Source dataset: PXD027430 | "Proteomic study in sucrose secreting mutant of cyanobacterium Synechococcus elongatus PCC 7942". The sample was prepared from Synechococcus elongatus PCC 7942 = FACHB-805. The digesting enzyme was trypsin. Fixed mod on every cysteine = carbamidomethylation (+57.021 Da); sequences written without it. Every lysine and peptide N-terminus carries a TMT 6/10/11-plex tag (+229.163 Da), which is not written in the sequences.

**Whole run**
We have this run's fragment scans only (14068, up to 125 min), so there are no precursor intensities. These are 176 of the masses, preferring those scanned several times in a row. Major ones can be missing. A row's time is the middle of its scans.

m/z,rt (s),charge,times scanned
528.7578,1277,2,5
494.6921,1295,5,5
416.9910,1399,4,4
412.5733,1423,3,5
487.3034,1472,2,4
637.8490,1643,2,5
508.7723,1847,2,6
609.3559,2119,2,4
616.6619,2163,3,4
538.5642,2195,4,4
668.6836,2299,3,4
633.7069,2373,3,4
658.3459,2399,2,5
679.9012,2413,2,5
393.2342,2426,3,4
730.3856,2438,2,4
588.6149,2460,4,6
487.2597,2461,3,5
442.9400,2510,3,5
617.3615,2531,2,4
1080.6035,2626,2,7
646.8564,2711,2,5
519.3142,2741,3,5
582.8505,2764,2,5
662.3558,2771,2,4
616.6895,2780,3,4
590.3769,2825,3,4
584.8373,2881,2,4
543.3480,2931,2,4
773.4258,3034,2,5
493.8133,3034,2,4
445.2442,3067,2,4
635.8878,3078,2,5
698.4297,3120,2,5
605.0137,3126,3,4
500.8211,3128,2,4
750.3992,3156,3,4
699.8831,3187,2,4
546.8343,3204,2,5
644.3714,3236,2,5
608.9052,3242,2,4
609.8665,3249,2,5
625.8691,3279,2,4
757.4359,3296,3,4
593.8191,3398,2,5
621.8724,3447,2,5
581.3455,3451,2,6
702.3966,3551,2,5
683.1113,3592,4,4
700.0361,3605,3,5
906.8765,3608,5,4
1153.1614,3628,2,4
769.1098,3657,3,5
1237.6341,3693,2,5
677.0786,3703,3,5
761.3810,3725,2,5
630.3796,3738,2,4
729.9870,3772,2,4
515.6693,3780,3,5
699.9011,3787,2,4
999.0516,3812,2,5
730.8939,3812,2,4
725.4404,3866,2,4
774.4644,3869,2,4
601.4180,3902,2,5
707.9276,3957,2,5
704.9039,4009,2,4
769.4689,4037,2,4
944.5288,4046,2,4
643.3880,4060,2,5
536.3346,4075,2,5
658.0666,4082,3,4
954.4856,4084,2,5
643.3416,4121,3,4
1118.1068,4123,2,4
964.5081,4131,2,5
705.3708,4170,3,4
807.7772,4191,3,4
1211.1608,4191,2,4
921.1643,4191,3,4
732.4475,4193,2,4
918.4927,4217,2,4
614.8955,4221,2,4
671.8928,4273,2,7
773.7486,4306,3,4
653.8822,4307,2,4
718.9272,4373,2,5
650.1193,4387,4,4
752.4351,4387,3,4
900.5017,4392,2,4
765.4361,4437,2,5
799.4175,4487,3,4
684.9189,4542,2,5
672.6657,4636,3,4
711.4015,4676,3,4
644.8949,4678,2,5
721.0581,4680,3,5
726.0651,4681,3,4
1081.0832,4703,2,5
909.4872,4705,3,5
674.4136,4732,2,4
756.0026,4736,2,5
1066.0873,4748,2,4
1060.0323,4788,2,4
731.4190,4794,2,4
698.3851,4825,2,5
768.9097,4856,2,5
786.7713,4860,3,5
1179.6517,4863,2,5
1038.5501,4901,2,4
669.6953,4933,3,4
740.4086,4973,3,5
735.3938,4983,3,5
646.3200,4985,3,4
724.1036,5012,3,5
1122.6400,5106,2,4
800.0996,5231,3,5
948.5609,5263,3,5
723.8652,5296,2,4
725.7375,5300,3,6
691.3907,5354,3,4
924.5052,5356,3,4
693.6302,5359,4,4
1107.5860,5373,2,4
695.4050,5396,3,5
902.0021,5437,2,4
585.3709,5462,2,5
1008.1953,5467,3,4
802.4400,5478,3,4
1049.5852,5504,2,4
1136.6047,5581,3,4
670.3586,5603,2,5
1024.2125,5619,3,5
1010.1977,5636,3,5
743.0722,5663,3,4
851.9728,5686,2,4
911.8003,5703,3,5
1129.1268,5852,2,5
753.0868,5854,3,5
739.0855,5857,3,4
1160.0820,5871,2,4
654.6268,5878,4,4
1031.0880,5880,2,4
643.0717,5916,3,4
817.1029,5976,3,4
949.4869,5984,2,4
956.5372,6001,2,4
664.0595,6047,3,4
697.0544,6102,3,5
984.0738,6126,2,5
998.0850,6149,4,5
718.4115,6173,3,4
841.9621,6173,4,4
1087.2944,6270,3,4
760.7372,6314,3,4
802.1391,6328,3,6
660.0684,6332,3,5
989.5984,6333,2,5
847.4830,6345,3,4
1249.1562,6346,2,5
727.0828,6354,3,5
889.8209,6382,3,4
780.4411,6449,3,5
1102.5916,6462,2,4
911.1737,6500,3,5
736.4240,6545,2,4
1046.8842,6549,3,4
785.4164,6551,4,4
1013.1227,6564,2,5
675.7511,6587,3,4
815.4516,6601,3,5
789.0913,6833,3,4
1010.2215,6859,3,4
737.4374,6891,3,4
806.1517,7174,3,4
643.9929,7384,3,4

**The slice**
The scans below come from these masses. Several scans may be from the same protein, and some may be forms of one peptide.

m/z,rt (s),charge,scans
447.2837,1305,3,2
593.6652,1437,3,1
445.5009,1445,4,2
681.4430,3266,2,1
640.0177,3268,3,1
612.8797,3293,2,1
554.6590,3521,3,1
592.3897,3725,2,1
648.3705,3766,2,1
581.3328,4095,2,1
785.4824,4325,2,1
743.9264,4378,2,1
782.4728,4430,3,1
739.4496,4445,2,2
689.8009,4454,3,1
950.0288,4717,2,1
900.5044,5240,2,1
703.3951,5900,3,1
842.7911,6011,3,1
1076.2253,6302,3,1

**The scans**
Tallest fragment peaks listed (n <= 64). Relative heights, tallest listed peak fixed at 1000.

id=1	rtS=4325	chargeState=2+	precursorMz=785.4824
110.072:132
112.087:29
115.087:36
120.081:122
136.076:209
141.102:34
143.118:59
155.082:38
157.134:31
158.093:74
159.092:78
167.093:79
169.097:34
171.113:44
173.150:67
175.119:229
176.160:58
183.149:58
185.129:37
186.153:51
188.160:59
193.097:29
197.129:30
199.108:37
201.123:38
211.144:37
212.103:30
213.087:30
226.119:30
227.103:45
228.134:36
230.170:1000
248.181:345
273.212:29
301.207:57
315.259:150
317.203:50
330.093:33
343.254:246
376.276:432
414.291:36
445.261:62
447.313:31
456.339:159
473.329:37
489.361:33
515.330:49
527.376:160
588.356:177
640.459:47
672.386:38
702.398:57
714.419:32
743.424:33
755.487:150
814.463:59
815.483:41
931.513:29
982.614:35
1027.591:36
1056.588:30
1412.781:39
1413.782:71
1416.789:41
Suggested sequence: ILAIDINPDK
Confidence: confident, 99%
Close rivals: none
Interpreted peaks: 376.276 -> y1; 588.356 -> y3; 702.398 -> y4; 815.483 -> y5; 343.254 -> b1; 456.339 -> b2; 527.376 -> b3; 640.459 -> b4; 755.487 -> b5; 982.614 -> b7; 315.259 -> a1; 230.170 -> cleaved tag

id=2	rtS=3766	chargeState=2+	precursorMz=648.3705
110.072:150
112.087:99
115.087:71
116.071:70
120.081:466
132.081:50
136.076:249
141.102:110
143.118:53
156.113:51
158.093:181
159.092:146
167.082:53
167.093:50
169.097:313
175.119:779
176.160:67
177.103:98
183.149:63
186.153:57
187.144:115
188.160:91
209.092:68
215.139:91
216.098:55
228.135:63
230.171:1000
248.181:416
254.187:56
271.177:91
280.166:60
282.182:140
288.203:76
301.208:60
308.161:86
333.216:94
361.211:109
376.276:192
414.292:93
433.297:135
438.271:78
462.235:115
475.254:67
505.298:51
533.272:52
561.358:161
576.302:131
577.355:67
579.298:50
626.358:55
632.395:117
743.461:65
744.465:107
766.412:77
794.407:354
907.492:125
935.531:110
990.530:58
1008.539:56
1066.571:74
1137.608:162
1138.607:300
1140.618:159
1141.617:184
Suggested sequence: MNTAFLTLR
Confidence: confident, 99%
Close rivals: none
Interpreted peaks: 175.119 -> y1; 288.203 -> y2; 935.531 -> y8; 361.211 -> b1; 475.254 -> b2; 576.302 -> b3; 794.407 -> b5; 907.492 -> b6; 1008.539 -> b7; 158.093 -> y1-NH3; 271.177 -> y2-NH3; 990.530 -> b7-H2O; 333.216 -> a1; 766.412 -> a5; 112.087 -> Imm-R-NH3; 120.081 -> Imm-F; 230.171 -> cleaved tag

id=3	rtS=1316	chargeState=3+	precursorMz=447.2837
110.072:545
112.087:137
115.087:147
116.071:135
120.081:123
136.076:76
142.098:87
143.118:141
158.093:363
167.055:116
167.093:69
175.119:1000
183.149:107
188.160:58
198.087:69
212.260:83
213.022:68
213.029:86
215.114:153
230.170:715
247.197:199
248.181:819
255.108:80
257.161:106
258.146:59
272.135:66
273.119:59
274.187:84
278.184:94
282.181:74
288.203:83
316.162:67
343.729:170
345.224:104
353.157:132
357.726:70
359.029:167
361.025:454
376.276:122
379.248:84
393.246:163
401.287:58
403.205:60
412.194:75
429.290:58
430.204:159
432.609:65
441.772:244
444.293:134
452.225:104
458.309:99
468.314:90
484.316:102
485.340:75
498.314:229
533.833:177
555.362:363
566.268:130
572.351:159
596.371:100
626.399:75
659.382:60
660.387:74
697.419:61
Suggested sequence: RVQTAPIAVR
Confidence: confident, 99%
Close rivals: none
Interpreted peaks: 175.119 -> y1; 274.187 -> y2; 345.224 -> y3; 458.309 -> y4; 555.362 -> y5; 278.184 -> y5^2; 626.399 -> y6; 485.340 -> b2; 357.726 -> b4^2; 393.246 -> b5^2; 441.772 -> b6^2; 498.314 -> b7^2; 533.833 -> b8^2; 158.093 -> y1-NH3; 257.161 -> y2-NH3; 468.314 -> b2-NH3; 596.371 -> b3-NH3; 697.419 -> b4-NH3; 282.181 -> internal API; 112.087 -> Imm-R-NH3; 230.170 -> cleaved tag

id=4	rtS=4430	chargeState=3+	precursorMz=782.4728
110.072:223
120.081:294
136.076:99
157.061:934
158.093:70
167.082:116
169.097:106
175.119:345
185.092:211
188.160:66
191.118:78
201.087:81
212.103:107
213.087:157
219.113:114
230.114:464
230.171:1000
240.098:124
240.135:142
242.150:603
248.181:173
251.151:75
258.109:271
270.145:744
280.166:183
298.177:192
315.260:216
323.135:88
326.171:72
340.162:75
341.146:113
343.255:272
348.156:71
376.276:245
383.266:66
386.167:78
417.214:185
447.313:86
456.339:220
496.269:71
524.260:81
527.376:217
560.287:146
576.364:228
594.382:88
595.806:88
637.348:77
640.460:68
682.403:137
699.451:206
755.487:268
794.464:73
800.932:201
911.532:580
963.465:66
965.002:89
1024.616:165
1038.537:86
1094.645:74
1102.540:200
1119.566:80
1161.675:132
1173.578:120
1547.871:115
Compared with scan 1, the neutral mass is about 775.45 Da heavier. The peaks in common include scan 1's b1, b2, b3, b4, b5 and y1.
Suggested sequence: ILAIDINPDKAEFAK
Confidence: confident, 99%
Close rivals: none
Interpreted peaks: 376.276 -> y1; 447.313 -> y2; 594.382 -> y3; 794.464 -> y5; 576.364 -> y6^2; 682.403 -> y8^2; 343.255 -> b1; 456.339 -> b2; 527.376 -> b3; 640.460 -> b4; 755.487 -> b5; 315.260 -> a1; 120.081 -> Imm-F; 230.171 -> cleaved tag

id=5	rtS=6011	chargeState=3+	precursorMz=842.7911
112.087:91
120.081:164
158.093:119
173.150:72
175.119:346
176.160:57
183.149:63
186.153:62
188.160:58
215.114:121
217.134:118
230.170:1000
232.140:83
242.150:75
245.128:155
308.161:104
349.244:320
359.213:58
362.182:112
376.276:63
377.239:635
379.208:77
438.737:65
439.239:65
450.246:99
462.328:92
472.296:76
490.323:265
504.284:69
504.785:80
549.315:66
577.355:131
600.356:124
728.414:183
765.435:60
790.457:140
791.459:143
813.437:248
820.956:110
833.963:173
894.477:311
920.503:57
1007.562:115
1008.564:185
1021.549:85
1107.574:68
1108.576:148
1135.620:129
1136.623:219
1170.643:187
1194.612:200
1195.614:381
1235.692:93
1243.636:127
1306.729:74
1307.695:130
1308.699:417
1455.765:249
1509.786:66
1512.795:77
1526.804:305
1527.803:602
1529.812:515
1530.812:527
Suggested sequence: ELQQLSAEDLPFIPLWQNR
Confidence: confident, 99%
Close rivals: none
Interpreted peaks: 175.119 -> y1; 813.437 -> y6; 1170.643 -> y9; 1527.803 -> y12; 359.213 -> b1; 472.296 -> b2; 600.356 -> b3; 728.414 -> b4; 1243.636 -> b9; 158.093 -> y1-NH3; 1509.786 -> y12-H2O; 112.087 -> Imm-R-NH3; 120.081 -> Imm-F; 230.170 -> cleaved tag
Looks chimeric with: FLSSTELQVAFGR [z=2] - 232.140 -> y2; 379.208 -> y3; 450.246 -> y4; 490.323 -> b2; 549.315 -> y5; 577.355 -> b3; 765.435 -> b5; 790.457 -> y7; 894.477 -> b6; 1007.562 -> b7; 1107.574 -> y10; 1135.620 -> b8; 1194.612 -> y11; 1307.695 -> y12

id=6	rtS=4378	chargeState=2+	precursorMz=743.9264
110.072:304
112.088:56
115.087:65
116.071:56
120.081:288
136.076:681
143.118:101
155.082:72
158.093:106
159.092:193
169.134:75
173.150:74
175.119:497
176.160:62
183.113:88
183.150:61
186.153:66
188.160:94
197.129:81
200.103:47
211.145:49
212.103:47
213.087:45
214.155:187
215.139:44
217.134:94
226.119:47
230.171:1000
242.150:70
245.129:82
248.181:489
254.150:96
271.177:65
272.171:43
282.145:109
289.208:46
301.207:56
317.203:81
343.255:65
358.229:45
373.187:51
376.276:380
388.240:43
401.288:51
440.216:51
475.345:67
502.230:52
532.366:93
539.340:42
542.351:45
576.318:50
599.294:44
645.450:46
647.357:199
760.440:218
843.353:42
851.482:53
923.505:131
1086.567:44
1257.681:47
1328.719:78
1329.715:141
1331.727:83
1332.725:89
Suggested sequence: SASTAIYYLLR
Confidence: confident, 99%
Close rivals: none
Interpreted peaks: 175.119 -> y1; 401.288 -> y3; 317.203 -> b1; 388.240 -> b2; 576.318 -> b4; 647.357 -> b5; 760.440 -> b6; 923.505 -> b7; 1086.567 -> b8; 158.093 -> y1-NH3; 271.177 -> y2-NH3; 289.208 -> a1; 440.216 -> internal IYY; 112.088 -> Imm-R-NH3; 136.076 -> Imm-Y; 230.171 -> cleaved tag

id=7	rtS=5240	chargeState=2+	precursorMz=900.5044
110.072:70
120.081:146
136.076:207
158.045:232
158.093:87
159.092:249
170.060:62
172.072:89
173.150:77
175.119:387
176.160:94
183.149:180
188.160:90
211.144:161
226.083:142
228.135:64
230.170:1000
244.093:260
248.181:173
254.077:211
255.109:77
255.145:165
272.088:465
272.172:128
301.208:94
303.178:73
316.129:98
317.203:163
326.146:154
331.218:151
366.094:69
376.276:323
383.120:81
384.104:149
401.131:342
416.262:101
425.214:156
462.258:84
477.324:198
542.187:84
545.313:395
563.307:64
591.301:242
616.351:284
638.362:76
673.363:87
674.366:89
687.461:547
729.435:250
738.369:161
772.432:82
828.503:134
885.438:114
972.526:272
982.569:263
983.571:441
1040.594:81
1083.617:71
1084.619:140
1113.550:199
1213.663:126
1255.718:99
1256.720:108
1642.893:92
Suggested sequence: TMEFFLDPITK
Confidence: confident, 99%
Close rivals: none
Interpreted peaks: 376.276 -> y1; 477.324 -> y2; 687.461 -> y4; 331.218 -> b1; 462.258 -> b2; 591.301 -> b3; 738.369 -> b4; 885.438 -> b5; 1113.550 -> b7; 563.307 -> a3; 120.081 -> Imm-F; 230.170 -> cleaved tag

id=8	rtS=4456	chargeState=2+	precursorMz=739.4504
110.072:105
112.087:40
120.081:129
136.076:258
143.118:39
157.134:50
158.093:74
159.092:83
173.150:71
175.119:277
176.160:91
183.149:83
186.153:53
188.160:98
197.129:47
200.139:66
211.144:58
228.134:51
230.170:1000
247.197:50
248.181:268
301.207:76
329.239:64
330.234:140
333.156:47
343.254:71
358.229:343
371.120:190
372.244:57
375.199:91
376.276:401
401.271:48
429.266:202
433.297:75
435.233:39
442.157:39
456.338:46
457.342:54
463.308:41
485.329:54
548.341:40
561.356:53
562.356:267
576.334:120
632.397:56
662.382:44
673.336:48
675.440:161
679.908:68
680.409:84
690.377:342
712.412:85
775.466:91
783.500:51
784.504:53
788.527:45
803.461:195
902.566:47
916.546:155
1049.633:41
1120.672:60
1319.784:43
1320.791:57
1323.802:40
Suggested sequence: QAFNILWK
Confidence: confident, 99%
Close rivals: none
Interpreted peaks: 376.276 -> y1; 562.356 -> y2; 675.440 -> y3; 788.527 -> y4; 902.566 -> y5; 1049.633 -> y6; 1120.672 -> y7; 358.229 -> b1; 429.266 -> b2; 576.334 -> b3; 690.377 -> b4; 803.461 -> b5; 916.546 -> b6; 330.234 -> a1; 401.271 -> a2; 548.341 -> a3; 662.382 -> a4; 775.466 -> a5; 333.156 -> internal AFN; 120.081 -> Imm-F; 159.092 -> Imm-W; 230.170 -> cleaved tag

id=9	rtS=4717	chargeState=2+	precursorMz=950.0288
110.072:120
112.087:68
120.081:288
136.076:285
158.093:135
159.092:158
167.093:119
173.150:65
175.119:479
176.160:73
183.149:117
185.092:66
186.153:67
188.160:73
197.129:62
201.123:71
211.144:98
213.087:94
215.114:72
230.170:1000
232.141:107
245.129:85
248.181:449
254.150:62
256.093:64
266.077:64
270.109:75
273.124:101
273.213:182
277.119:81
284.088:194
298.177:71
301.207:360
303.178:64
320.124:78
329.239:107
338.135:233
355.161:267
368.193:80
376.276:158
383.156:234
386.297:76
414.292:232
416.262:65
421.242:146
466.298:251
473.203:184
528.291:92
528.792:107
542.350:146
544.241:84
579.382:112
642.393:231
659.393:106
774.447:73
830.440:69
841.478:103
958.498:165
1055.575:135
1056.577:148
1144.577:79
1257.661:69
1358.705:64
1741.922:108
Suggested sequence: ALQCQQWLPLSLGR
Confidence: confident, 99%
Close rivals: none
Interpreted peaks: 175.119 -> y1; 232.141 -> y2; 642.393 -> y6; 301.207 -> b1; 414.292 -> b2; 542.350 -> b3; 830.440 -> b5; 958.498 -> b6; 1144.577 -> b7; 1257.661 -> b8; 158.093 -> y1-NH3; 215.114 -> y2-NH3; 273.213 -> a1; 386.297 -> a2; 298.177 -> internal PLS; 112.087 -> Imm-R-NH3; 159.092 -> Imm-W; 230.170 -> cleaved tag

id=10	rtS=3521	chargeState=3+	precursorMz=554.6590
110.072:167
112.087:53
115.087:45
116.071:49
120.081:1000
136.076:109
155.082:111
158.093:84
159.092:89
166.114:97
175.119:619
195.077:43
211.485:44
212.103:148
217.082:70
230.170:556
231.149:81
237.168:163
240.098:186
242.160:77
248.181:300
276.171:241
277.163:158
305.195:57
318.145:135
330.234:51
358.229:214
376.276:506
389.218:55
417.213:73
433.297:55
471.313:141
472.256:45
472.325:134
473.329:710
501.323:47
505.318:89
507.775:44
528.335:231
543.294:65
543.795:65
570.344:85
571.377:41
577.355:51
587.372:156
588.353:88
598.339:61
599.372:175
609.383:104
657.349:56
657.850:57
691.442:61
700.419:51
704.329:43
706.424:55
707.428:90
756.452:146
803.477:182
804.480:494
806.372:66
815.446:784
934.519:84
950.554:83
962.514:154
Suggested sequence: QLGATDFINPK
Confidence: confident, 99%
Close rivals: none
Interpreted peaks: 376.276 -> y1; 473.329 -> y2; 237.168 -> y2^2; 587.372 -> y3; 358.229 -> b1; 471.313 -> b2; 528.335 -> b3; 599.372 -> b4; 700.419 -> b5; 815.446 -> b6; 962.514 -> b7; 570.344 -> y3-NH3; 330.234 -> a1; 571.377 -> a4; 934.519 -> a7; 212.103 -> internal NP; 217.082 -> internal TD; 472.256 -> internal FINP; 120.081 -> Imm-F; 230.170 -> cleaved tag

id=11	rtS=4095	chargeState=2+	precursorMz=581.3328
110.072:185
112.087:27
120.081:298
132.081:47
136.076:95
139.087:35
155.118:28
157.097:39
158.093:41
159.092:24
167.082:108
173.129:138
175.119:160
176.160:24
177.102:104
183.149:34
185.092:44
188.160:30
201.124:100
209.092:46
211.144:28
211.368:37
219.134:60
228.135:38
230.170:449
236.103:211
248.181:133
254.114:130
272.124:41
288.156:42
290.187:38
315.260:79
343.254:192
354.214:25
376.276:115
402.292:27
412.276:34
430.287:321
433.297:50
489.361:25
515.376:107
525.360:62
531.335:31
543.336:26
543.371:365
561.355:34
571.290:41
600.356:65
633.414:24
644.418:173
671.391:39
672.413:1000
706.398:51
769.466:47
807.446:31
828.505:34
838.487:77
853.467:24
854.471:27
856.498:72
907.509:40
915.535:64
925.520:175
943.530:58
Suggested sequence: LSIEPSSLS
Confidence: confident, 99%
Close rivals: none
Interpreted peaks: 219.134 -> y2; 343.254 -> b1; 430.287 -> b2; 543.371 -> b3; 672.413 -> b4; 769.466 -> b5; 856.498 -> b6; 943.530 -> b7; 201.124 -> y2-H2O; 288.156 -> y3-H2O; 412.276 -> b2-H2O; 525.360 -> b3-H2O; 838.487 -> b6-H2O; 925.520 -> b7-H2O; 315.260 -> a1; 402.292 -> a2; 515.376 -> a3; 644.418 -> a4; 828.505 -> a6; 915.535 -> a7; 157.097 -> internal PS-CO; 167.082 -> internal PS-H2O; 185.092 -> internal PS; 254.114 -> internal PSS-H2O; 272.124 -> internal PSS; 230.170 -> cleaved tag

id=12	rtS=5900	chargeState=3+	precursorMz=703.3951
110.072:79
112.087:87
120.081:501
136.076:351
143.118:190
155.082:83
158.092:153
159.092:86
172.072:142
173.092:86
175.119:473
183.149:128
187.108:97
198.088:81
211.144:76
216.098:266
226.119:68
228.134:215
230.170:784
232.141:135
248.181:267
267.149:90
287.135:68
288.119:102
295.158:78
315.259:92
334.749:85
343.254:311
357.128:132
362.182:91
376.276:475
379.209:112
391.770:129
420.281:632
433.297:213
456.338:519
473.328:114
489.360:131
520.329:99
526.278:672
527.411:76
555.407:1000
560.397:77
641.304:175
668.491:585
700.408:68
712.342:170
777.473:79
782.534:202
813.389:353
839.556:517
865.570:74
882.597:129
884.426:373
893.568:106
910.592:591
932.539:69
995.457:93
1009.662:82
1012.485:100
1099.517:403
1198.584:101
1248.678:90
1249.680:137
Suggested sequence: LLVLNGAVSQATADFFGR
Confidence: confident, 99%
Close rivals: none
Interpreted peaks: 175.119 -> y1; 232.141 -> y2; 379.209 -> y3; 526.278 -> y4; 641.304 -> y5; 712.342 -> y6; 813.389 -> y7; 884.426 -> y8; 1012.485 -> y9; 1099.517 -> y10; 1198.584 -> y11; 343.254 -> b1; 456.338 -> b2; 555.407 -> b3; 668.491 -> b4; 782.534 -> b5; 839.556 -> b6; 910.592 -> b7; 1009.662 -> b8; 158.092 -> y1-NH3; 362.182 -> y3-NH3; 995.457 -> y9-NH3; 893.568 -> b7-NH3; 315.259 -> a1; 527.411 -> a3; 882.597 -> a7; 155.082 -> internal AT-H2O; 172.072 -> internal NG; 173.092 -> internal AT; 187.108 -> internal VS; 198.088 -> internal SQ-H2O; 216.098 -> internal SQ; 228.134 -> internal LN; 287.135 -> internal SQA; 288.119 -> internal TAD; 112.087 -> Imm-R-NH3; 120.081 -> Imm-F; 230.170 -> cleaved tag

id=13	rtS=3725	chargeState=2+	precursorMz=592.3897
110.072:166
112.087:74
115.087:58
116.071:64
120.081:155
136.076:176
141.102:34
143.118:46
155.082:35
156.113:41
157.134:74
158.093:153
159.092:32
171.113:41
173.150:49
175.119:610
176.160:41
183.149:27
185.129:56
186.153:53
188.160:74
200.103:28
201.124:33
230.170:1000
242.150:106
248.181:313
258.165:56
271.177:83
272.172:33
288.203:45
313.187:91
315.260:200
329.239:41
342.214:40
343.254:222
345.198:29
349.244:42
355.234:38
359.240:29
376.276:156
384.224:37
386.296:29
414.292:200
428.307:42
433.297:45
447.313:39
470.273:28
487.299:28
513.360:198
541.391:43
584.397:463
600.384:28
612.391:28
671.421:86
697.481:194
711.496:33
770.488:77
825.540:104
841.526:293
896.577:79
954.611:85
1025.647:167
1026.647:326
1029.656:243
Suggested sequence: IAVAIQALR
Confidence: confident, 99%
Close rivals: none
Interpreted peaks: 175.119 -> y1; 288.203 -> y2; 359.240 -> y3; 487.299 -> y4; 600.384 -> y5; 671.421 -> y6; 770.488 -> y7; 841.526 -> y8; 343.254 -> b1; 414.292 -> b2; 513.360 -> b3; 584.397 -> b4; 697.481 -> b5; 825.540 -> b6; 896.577 -> b7; 158.093 -> y1-NH3; 271.177 -> y2-NH3; 342.214 -> y3-NH3; 470.273 -> y4-NH3; 315.260 -> a1; 386.296 -> a2; 143.118 -> internal AV-CO; 157.134 -> internal AI-CO; 171.113 -> internal AV; 185.129 -> internal AI; 200.103 -> internal QA; 242.150 -> internal IQ; 313.187 -> internal AIQ; 355.234 -> internal AVAI; 384.224 -> internal AIQA; 112.087 -> Imm-R-NH3; 230.170 -> cleaved tag

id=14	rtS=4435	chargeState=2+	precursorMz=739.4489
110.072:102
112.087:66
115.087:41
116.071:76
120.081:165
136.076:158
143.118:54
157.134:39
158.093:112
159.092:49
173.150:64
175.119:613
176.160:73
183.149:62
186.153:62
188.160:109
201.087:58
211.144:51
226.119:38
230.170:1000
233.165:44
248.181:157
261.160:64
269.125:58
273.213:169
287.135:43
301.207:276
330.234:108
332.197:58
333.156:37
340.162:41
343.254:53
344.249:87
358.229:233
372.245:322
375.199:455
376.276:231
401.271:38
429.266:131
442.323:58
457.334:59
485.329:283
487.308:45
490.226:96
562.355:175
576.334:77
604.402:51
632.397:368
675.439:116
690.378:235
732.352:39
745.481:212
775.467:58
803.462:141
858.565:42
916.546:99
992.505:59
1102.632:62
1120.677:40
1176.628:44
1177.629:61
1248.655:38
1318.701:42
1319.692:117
The same precursor as scan 8 and at about the same time. Shared peaks include that scan's b3, b4, b5, b6, y1, y2, y3 and y7.
Suggested sequence: QAFNILWK
Confidence: confident, 99%
Close rivals: none
Interpreted peaks: 376.276 -> y1; 562.355 -> y2; 675.439 -> y3; 1120.677 -> y7; 358.229 -> b1; 429.266 -> b2; 576.334 -> b3; 690.378 -> b4; 803.462 -> b5; 916.546 -> b6; 1102.632 -> b7; 330.234 -> a1; 401.271 -> a2; 775.467 -> a5; 333.156 -> internal AFN; 120.081 -> Imm-F; 159.092 -> Imm-W; 230.170 -> cleaved tag
Looks chimeric with: AALFIIEDAER [z=2] - 175.119 -> y1; 372.245 -> b2; 375.199 -> y3; 485.329 -> b3; 490.226 -> y4; 632.397 -> b4; 732.352 -> y6; 745.481 -> b5; 858.565 -> b6; 992.505 -> y8; 1176.628 -> y10

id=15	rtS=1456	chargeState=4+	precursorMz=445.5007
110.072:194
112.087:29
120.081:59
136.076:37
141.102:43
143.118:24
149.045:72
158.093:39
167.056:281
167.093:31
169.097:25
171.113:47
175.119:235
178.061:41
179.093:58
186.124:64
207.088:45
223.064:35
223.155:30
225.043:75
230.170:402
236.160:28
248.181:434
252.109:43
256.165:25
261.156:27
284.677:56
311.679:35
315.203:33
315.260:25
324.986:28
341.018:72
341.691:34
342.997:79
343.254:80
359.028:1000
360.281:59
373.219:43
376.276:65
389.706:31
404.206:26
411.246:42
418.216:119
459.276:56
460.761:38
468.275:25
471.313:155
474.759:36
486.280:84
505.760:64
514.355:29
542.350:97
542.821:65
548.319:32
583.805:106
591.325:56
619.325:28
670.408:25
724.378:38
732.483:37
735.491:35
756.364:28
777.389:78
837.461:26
Suggested sequence: LQAAGVVNDRDVHR
Confidence: confident, 99%
Close rivals: none
Interpreted peaks: 175.119 -> y1; 411.246 -> y3; 341.691 -> y5^2; 505.760 -> y8^2; 583.805 -> y10^2; 619.325 -> y11^2; 343.254 -> b1; 471.313 -> b2; 542.350 -> b3; 670.408 -> b5; 158.093 -> y1-NH3; 315.260 -> a1; 514.355 -> a3; 256.165 -> internal GVV; 110.072 -> Imm-H; 112.087 -> Imm-R-NH3; 230.170 -> cleaved tag

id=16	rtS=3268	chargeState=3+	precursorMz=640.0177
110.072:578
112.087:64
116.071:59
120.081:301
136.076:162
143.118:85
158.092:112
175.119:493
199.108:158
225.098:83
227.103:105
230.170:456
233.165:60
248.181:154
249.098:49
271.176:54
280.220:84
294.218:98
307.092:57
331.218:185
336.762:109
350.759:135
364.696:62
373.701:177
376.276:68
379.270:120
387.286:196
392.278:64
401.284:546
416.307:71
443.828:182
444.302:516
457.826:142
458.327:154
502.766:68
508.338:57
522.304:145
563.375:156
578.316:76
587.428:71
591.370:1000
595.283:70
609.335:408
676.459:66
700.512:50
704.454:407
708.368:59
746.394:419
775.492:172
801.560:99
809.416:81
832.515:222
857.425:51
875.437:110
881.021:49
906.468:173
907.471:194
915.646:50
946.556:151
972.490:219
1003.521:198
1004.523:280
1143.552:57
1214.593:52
Suggested sequence: TLFIAGNPEHSSFIR
Confidence: confident, 99%
Close rivals: none
Interpreted peaks: 175.119 -> y1; 522.304 -> y4; 609.335 -> y5; 746.394 -> y6; 373.701 -> y6^2; 875.437 -> y7; 972.490 -> y8; 1143.552 -> y10; 1214.593 -> y11; 331.218 -> b1; 444.302 -> b2; 591.370 -> b3; 704.454 -> b4; 775.492 -> b5; 832.515 -> b6; 946.556 -> b7; 158.092 -> y1-NH3; 271.176 -> y2-NH3; 364.696 -> y6-H2O^2; 857.425 -> y7-H2O; 416.307 -> a2; 563.375 -> a3; 676.459 -> a4; 199.108 -> internal PE-CO; 225.098 -> internal HS; 227.103 -> internal PE; 110.072 -> Imm-H; 112.087 -> Imm-R-NH3; 120.081 -> Imm-F; 230.170 -> cleaved tag
Looks chimeric with: KLTIPPTLAYGER [z=3] - 595.283 -> y5; 700.512 -> b2; 708.368 -> y6; 801.560 -> b3; 809.416 -> y7; 906.468 -> y8; 1003.521 -> y9

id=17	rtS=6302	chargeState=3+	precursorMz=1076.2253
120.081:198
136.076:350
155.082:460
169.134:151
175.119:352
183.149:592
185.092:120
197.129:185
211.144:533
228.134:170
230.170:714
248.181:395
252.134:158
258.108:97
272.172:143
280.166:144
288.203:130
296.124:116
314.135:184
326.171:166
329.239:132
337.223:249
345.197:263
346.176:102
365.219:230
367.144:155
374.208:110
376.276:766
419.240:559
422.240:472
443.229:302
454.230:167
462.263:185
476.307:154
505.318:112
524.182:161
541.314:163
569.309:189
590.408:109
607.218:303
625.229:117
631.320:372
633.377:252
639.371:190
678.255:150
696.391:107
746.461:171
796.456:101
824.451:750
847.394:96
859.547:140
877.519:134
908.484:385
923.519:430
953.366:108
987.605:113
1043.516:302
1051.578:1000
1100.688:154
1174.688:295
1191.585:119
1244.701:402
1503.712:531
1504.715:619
Suggested sequence: VFYGQVQPLYSLVPSEFPVSEPDFPR
Confidence: confident, 99%
Close rivals: none
Interpreted peaks: 175.119 -> y1; 272.172 -> y2; 419.240 -> y3; 631.320 -> y5; 847.394 -> y7; 1043.516 -> y9; 1503.712 -> y13; 329.239 -> b1; 476.307 -> b2; 639.371 -> b3; 696.391 -> b4; 824.451 -> b5; 923.519 -> b6; 1051.578 -> b7; 796.456 -> a5; 296.124 -> internal PSE-H2O; 314.135 -> internal PSE; 374.208 -> internal PLY; 120.081 -> Imm-F; 136.076 -> Imm-Y; 230.170 -> cleaved tag; 1504.715 -> y13+i

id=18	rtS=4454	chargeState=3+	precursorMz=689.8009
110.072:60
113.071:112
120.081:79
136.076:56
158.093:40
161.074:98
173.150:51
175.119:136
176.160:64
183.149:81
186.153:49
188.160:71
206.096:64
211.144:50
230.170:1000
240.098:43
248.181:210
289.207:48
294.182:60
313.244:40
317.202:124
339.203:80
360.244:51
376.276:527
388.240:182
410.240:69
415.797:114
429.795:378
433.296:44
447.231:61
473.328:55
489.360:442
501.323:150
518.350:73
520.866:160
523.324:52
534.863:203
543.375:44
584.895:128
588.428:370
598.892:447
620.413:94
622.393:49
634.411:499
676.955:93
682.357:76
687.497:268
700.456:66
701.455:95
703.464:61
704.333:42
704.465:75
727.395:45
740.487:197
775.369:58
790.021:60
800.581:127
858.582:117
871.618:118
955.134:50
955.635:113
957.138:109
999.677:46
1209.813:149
Suggested sequence: SALKPLQALVVLK
Confidence: confident, 99%
Close rivals: none
Interpreted peaks: 376.276 -> y1; 489.360 -> y2; 588.428 -> y3; 687.497 -> y4; 800.581 -> y5; 871.618 -> y6; 999.677 -> y7; 1209.813 -> y9; 317.202 -> b1; 388.240 -> b2; 501.323 -> b3; 858.582 -> b4; 429.795 -> b4^2; 955.635 -> b5; 534.863 -> b6^2; 598.892 -> b7^2; 634.411 -> b8^2; 740.487 -> b10^2; 790.021 -> b11^2; 289.207 -> a1; 360.244 -> a2; 473.328 -> a3; 183.149 -> internal PL-CO; 211.144 -> internal PL; 339.203 -> internal PLQ; 410.240 -> internal PLQA; 523.324 -> internal PLQAL; 622.393 -> internal PLQALV; 230.170 -> cleaved tag

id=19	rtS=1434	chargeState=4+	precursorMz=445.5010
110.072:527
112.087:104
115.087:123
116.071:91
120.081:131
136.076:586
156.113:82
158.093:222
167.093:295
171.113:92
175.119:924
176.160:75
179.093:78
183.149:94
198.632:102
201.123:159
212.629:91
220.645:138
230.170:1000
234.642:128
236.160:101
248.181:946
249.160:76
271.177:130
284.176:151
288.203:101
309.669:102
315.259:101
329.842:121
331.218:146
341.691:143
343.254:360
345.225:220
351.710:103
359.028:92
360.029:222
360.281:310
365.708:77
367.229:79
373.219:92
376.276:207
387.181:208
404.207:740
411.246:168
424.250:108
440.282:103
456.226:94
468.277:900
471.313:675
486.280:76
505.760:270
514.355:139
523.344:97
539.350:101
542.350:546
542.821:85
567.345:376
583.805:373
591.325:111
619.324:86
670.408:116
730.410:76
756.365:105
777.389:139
Same precursor as scan 15 and at about the same time. The peaks in common include scan 15's b3, b5, y1, y3, y5^2, y8^2, y10^2 and y11^2.
Suggested sequence: LQAAGVVNDRDVHR
Confidence: confident, 98%
Close rivals: none
Interpreted peaks: 175.119 -> y1; 411.246 -> y3; 341.691 -> y5^2; 456.226 -> y7^2; 505.760 -> y8^2; 583.805 -> y10^2; 619.324 -> y11^2; 343.254 -> b1; 471.313 -> b2; 542.350 -> b3; 670.408 -> b5; 158.093 -> y1-NH3; 315.259 -> a1; 514.355 -> a3; 110.072 -> Imm-H; 112.087 -> Imm-R-NH3; 230.170 -> cleaved tag

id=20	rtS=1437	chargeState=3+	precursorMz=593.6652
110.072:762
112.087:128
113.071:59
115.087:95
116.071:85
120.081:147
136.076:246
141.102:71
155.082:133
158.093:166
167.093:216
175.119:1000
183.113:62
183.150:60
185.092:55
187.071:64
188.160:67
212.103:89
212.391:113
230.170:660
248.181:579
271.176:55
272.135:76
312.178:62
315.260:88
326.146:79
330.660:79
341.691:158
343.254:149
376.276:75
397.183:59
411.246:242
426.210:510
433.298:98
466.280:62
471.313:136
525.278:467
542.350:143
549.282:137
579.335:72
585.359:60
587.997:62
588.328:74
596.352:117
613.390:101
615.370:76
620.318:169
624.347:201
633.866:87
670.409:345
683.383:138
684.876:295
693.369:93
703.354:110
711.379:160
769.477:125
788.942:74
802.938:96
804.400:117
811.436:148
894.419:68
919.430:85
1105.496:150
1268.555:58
Same neutral mass as scan 15, in a different charge state and at about the same time. The peaks in common include that scan's b1, b2, b3, b5, y1, y3 and y5^2.
Suggested sequence: LQAAGVVNDRDVHR
Confidence: confident, 99%
Close rivals: none
Interpreted peaks: 175.119 -> y1; 312.178 -> y2; 411.246 -> y3; 341.691 -> y5^2; 343.254 -> b1; 471.313 -> b2; 542.350 -> b3; 613.390 -> b4; 670.409 -> b5; 769.477 -> b6; 684.876 -> b11^2; 802.938 -> b13^2; 158.093 -> y1-NH3; 894.419 -> y7-NH3; 315.260 -> a1; 110.072 -> Imm-H; 112.087 -> Imm-R-NH3; 230.170 -> cleaved tag

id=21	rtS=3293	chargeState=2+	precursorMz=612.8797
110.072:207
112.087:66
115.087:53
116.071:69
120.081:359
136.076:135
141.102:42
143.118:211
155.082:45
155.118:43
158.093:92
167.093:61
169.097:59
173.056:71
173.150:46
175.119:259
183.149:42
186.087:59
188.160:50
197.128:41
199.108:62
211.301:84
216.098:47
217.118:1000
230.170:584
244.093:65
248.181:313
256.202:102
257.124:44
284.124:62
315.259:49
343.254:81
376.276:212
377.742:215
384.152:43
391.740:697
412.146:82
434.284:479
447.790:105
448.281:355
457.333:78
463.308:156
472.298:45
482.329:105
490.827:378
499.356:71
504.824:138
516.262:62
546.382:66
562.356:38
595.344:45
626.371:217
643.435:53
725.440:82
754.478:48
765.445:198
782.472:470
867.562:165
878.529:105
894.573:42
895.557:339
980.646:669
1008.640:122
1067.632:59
Suggested sequence: LRPGELIPT
Confidence: confident, 99%
Close rivals: none
Interpreted peaks: 217.118 -> y2; 343.254 -> b1; 499.356 -> b2; 782.472 -> b5; 391.740 -> b5^2; 895.557 -> b6; 448.281 -> b6^2; 1008.640 -> b7; 504.824 -> b7^2; 199.108 -> y2-H2O; 482.329 -> b2-NH3; 765.445 -> b5-NH3; 878.529 -> b6-NH3; 315.259 -> a1; 754.478 -> a5; 867.562 -> a6; 980.646 -> a7; 284.124 -> internal PGE; 112.087 -> Imm-R-NH3; 230.170 -> cleaved tag

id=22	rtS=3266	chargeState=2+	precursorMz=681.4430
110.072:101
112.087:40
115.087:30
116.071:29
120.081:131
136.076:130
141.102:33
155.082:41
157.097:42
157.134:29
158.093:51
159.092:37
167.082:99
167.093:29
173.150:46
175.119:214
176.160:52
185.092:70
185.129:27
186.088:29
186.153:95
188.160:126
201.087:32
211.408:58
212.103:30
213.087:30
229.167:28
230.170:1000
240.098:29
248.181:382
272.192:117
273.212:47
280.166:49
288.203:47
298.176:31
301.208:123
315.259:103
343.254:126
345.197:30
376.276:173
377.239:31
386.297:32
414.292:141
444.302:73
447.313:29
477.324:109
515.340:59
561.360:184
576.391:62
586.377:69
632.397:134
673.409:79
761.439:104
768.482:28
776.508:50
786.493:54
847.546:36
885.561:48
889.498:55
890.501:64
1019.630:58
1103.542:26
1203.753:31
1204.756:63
Suggested sequence: LTAASLVTK
Confidence: confident, 99%
Close rivals: none
Interpreted peaks: 376.276 -> y1; 477.324 -> y2; 576.391 -> y3; 776.508 -> y5; 847.546 -> y6; 1019.630 -> y8; 343.254 -> b1; 444.302 -> b2; 515.340 -> b3; 586.377 -> b4; 673.409 -> b5; 786.493 -> b6; 885.561 -> b7; 768.482 -> b6-H2O; 315.259 -> a1; 230.170 -> cleaved tag

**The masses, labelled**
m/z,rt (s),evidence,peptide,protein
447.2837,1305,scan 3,RVQTAPIAVR,Asparaginase (Q31RX1)
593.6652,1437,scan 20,LQAAGVVNDRDVHR,Uncharacterized protein (Q31NQ8)
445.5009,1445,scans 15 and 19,LQAAGVVNDRDVHR,Uncharacterized protein (Q31NQ8)
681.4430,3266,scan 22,LTAASLVTK,Uncharacterized protein (Q31NQ8)
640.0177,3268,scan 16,TLFIAGNPEHSSFIR,Asparaginase (Q31RX1)
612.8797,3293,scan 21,LRPGELIPT,Ycf34 (Q31N79)
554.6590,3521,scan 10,QLGATDFINPK,S-(hydroxymethyl)glutathione dehydrogenase (Q31R28)
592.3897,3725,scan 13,IAVAIQALR,Asparaginase (Q31RX1)
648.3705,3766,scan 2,MNTAFLTLR,Uncharacterized protein (Q31NQ8)
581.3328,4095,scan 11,LSIEPSSLS,Uncharacterized protein (Q31NQ8)
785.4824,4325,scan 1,ILAIDINPDK,S-(hydroxymethyl)glutathione dehydrogenase (Q31R28)
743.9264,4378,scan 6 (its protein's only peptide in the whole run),SASTAIYYLLR,DUF985 domain-containing protein (Q31LZ0) (rests on one peptide)
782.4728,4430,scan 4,ILAIDINPDKAEFAK,S-(hydroxymethyl)glutathione dehydrogenase (Q31R28)
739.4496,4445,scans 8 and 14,QAFNILWK,Asparaginase (Q31RX1)
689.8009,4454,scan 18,SALKPLQALVVLK,Asparaginase (Q31RX1)
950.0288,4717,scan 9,ALQCQQWLPLSLGR,Uncharacterized protein (Q31NQ8)
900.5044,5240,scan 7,TMEFFLDPITK,Uncharacterized protein (Q31NQ8)
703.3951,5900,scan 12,LLVLNGAVSQATADFFGR,Uncharacterized protein (Q31NQ8)
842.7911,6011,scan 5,ELQQLSAEDLPFIPLWQNR,Periplasmic oligopeptide-binding (Q31Q16)
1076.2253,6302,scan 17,VFYGQVQPLYSLVPSEFPVSEPDFPR,Periplasmic oligopeptide-binding (Q31Q16)

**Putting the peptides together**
- Scans 1, 4 and 10: 3 peptides of S-(hydroxymethyl)glutathione dehydrogenase (Synpcc7942_0459, Q31R28). These scans cover residues 214-239 of its 369 residues.
- Scans 2, 7, 9, 11, 12, 15, 19, 20 and 22: 7 peptides of Uncharacterized protein (Synpcc7942_1281, Q31NQ8). These scans cover residues 111-119, 152-171 and 176-230 of its 230 residues.
- Scans 3, 8, 13, 14, 16 and 18: 5 peptides of Asparaginase (Synpcc7942_0166, Q31RX1). These scans cover residues 6-15, 39-66, 96-103 and 274-282 of its 317 residues.
- Scans 5 and 17: 2 peptides of Periplasmic oligopeptide-binding (Synpcc7942_0821, Q31Q16). These scans cover residues 311-336 and 482-500 of its 533 residues.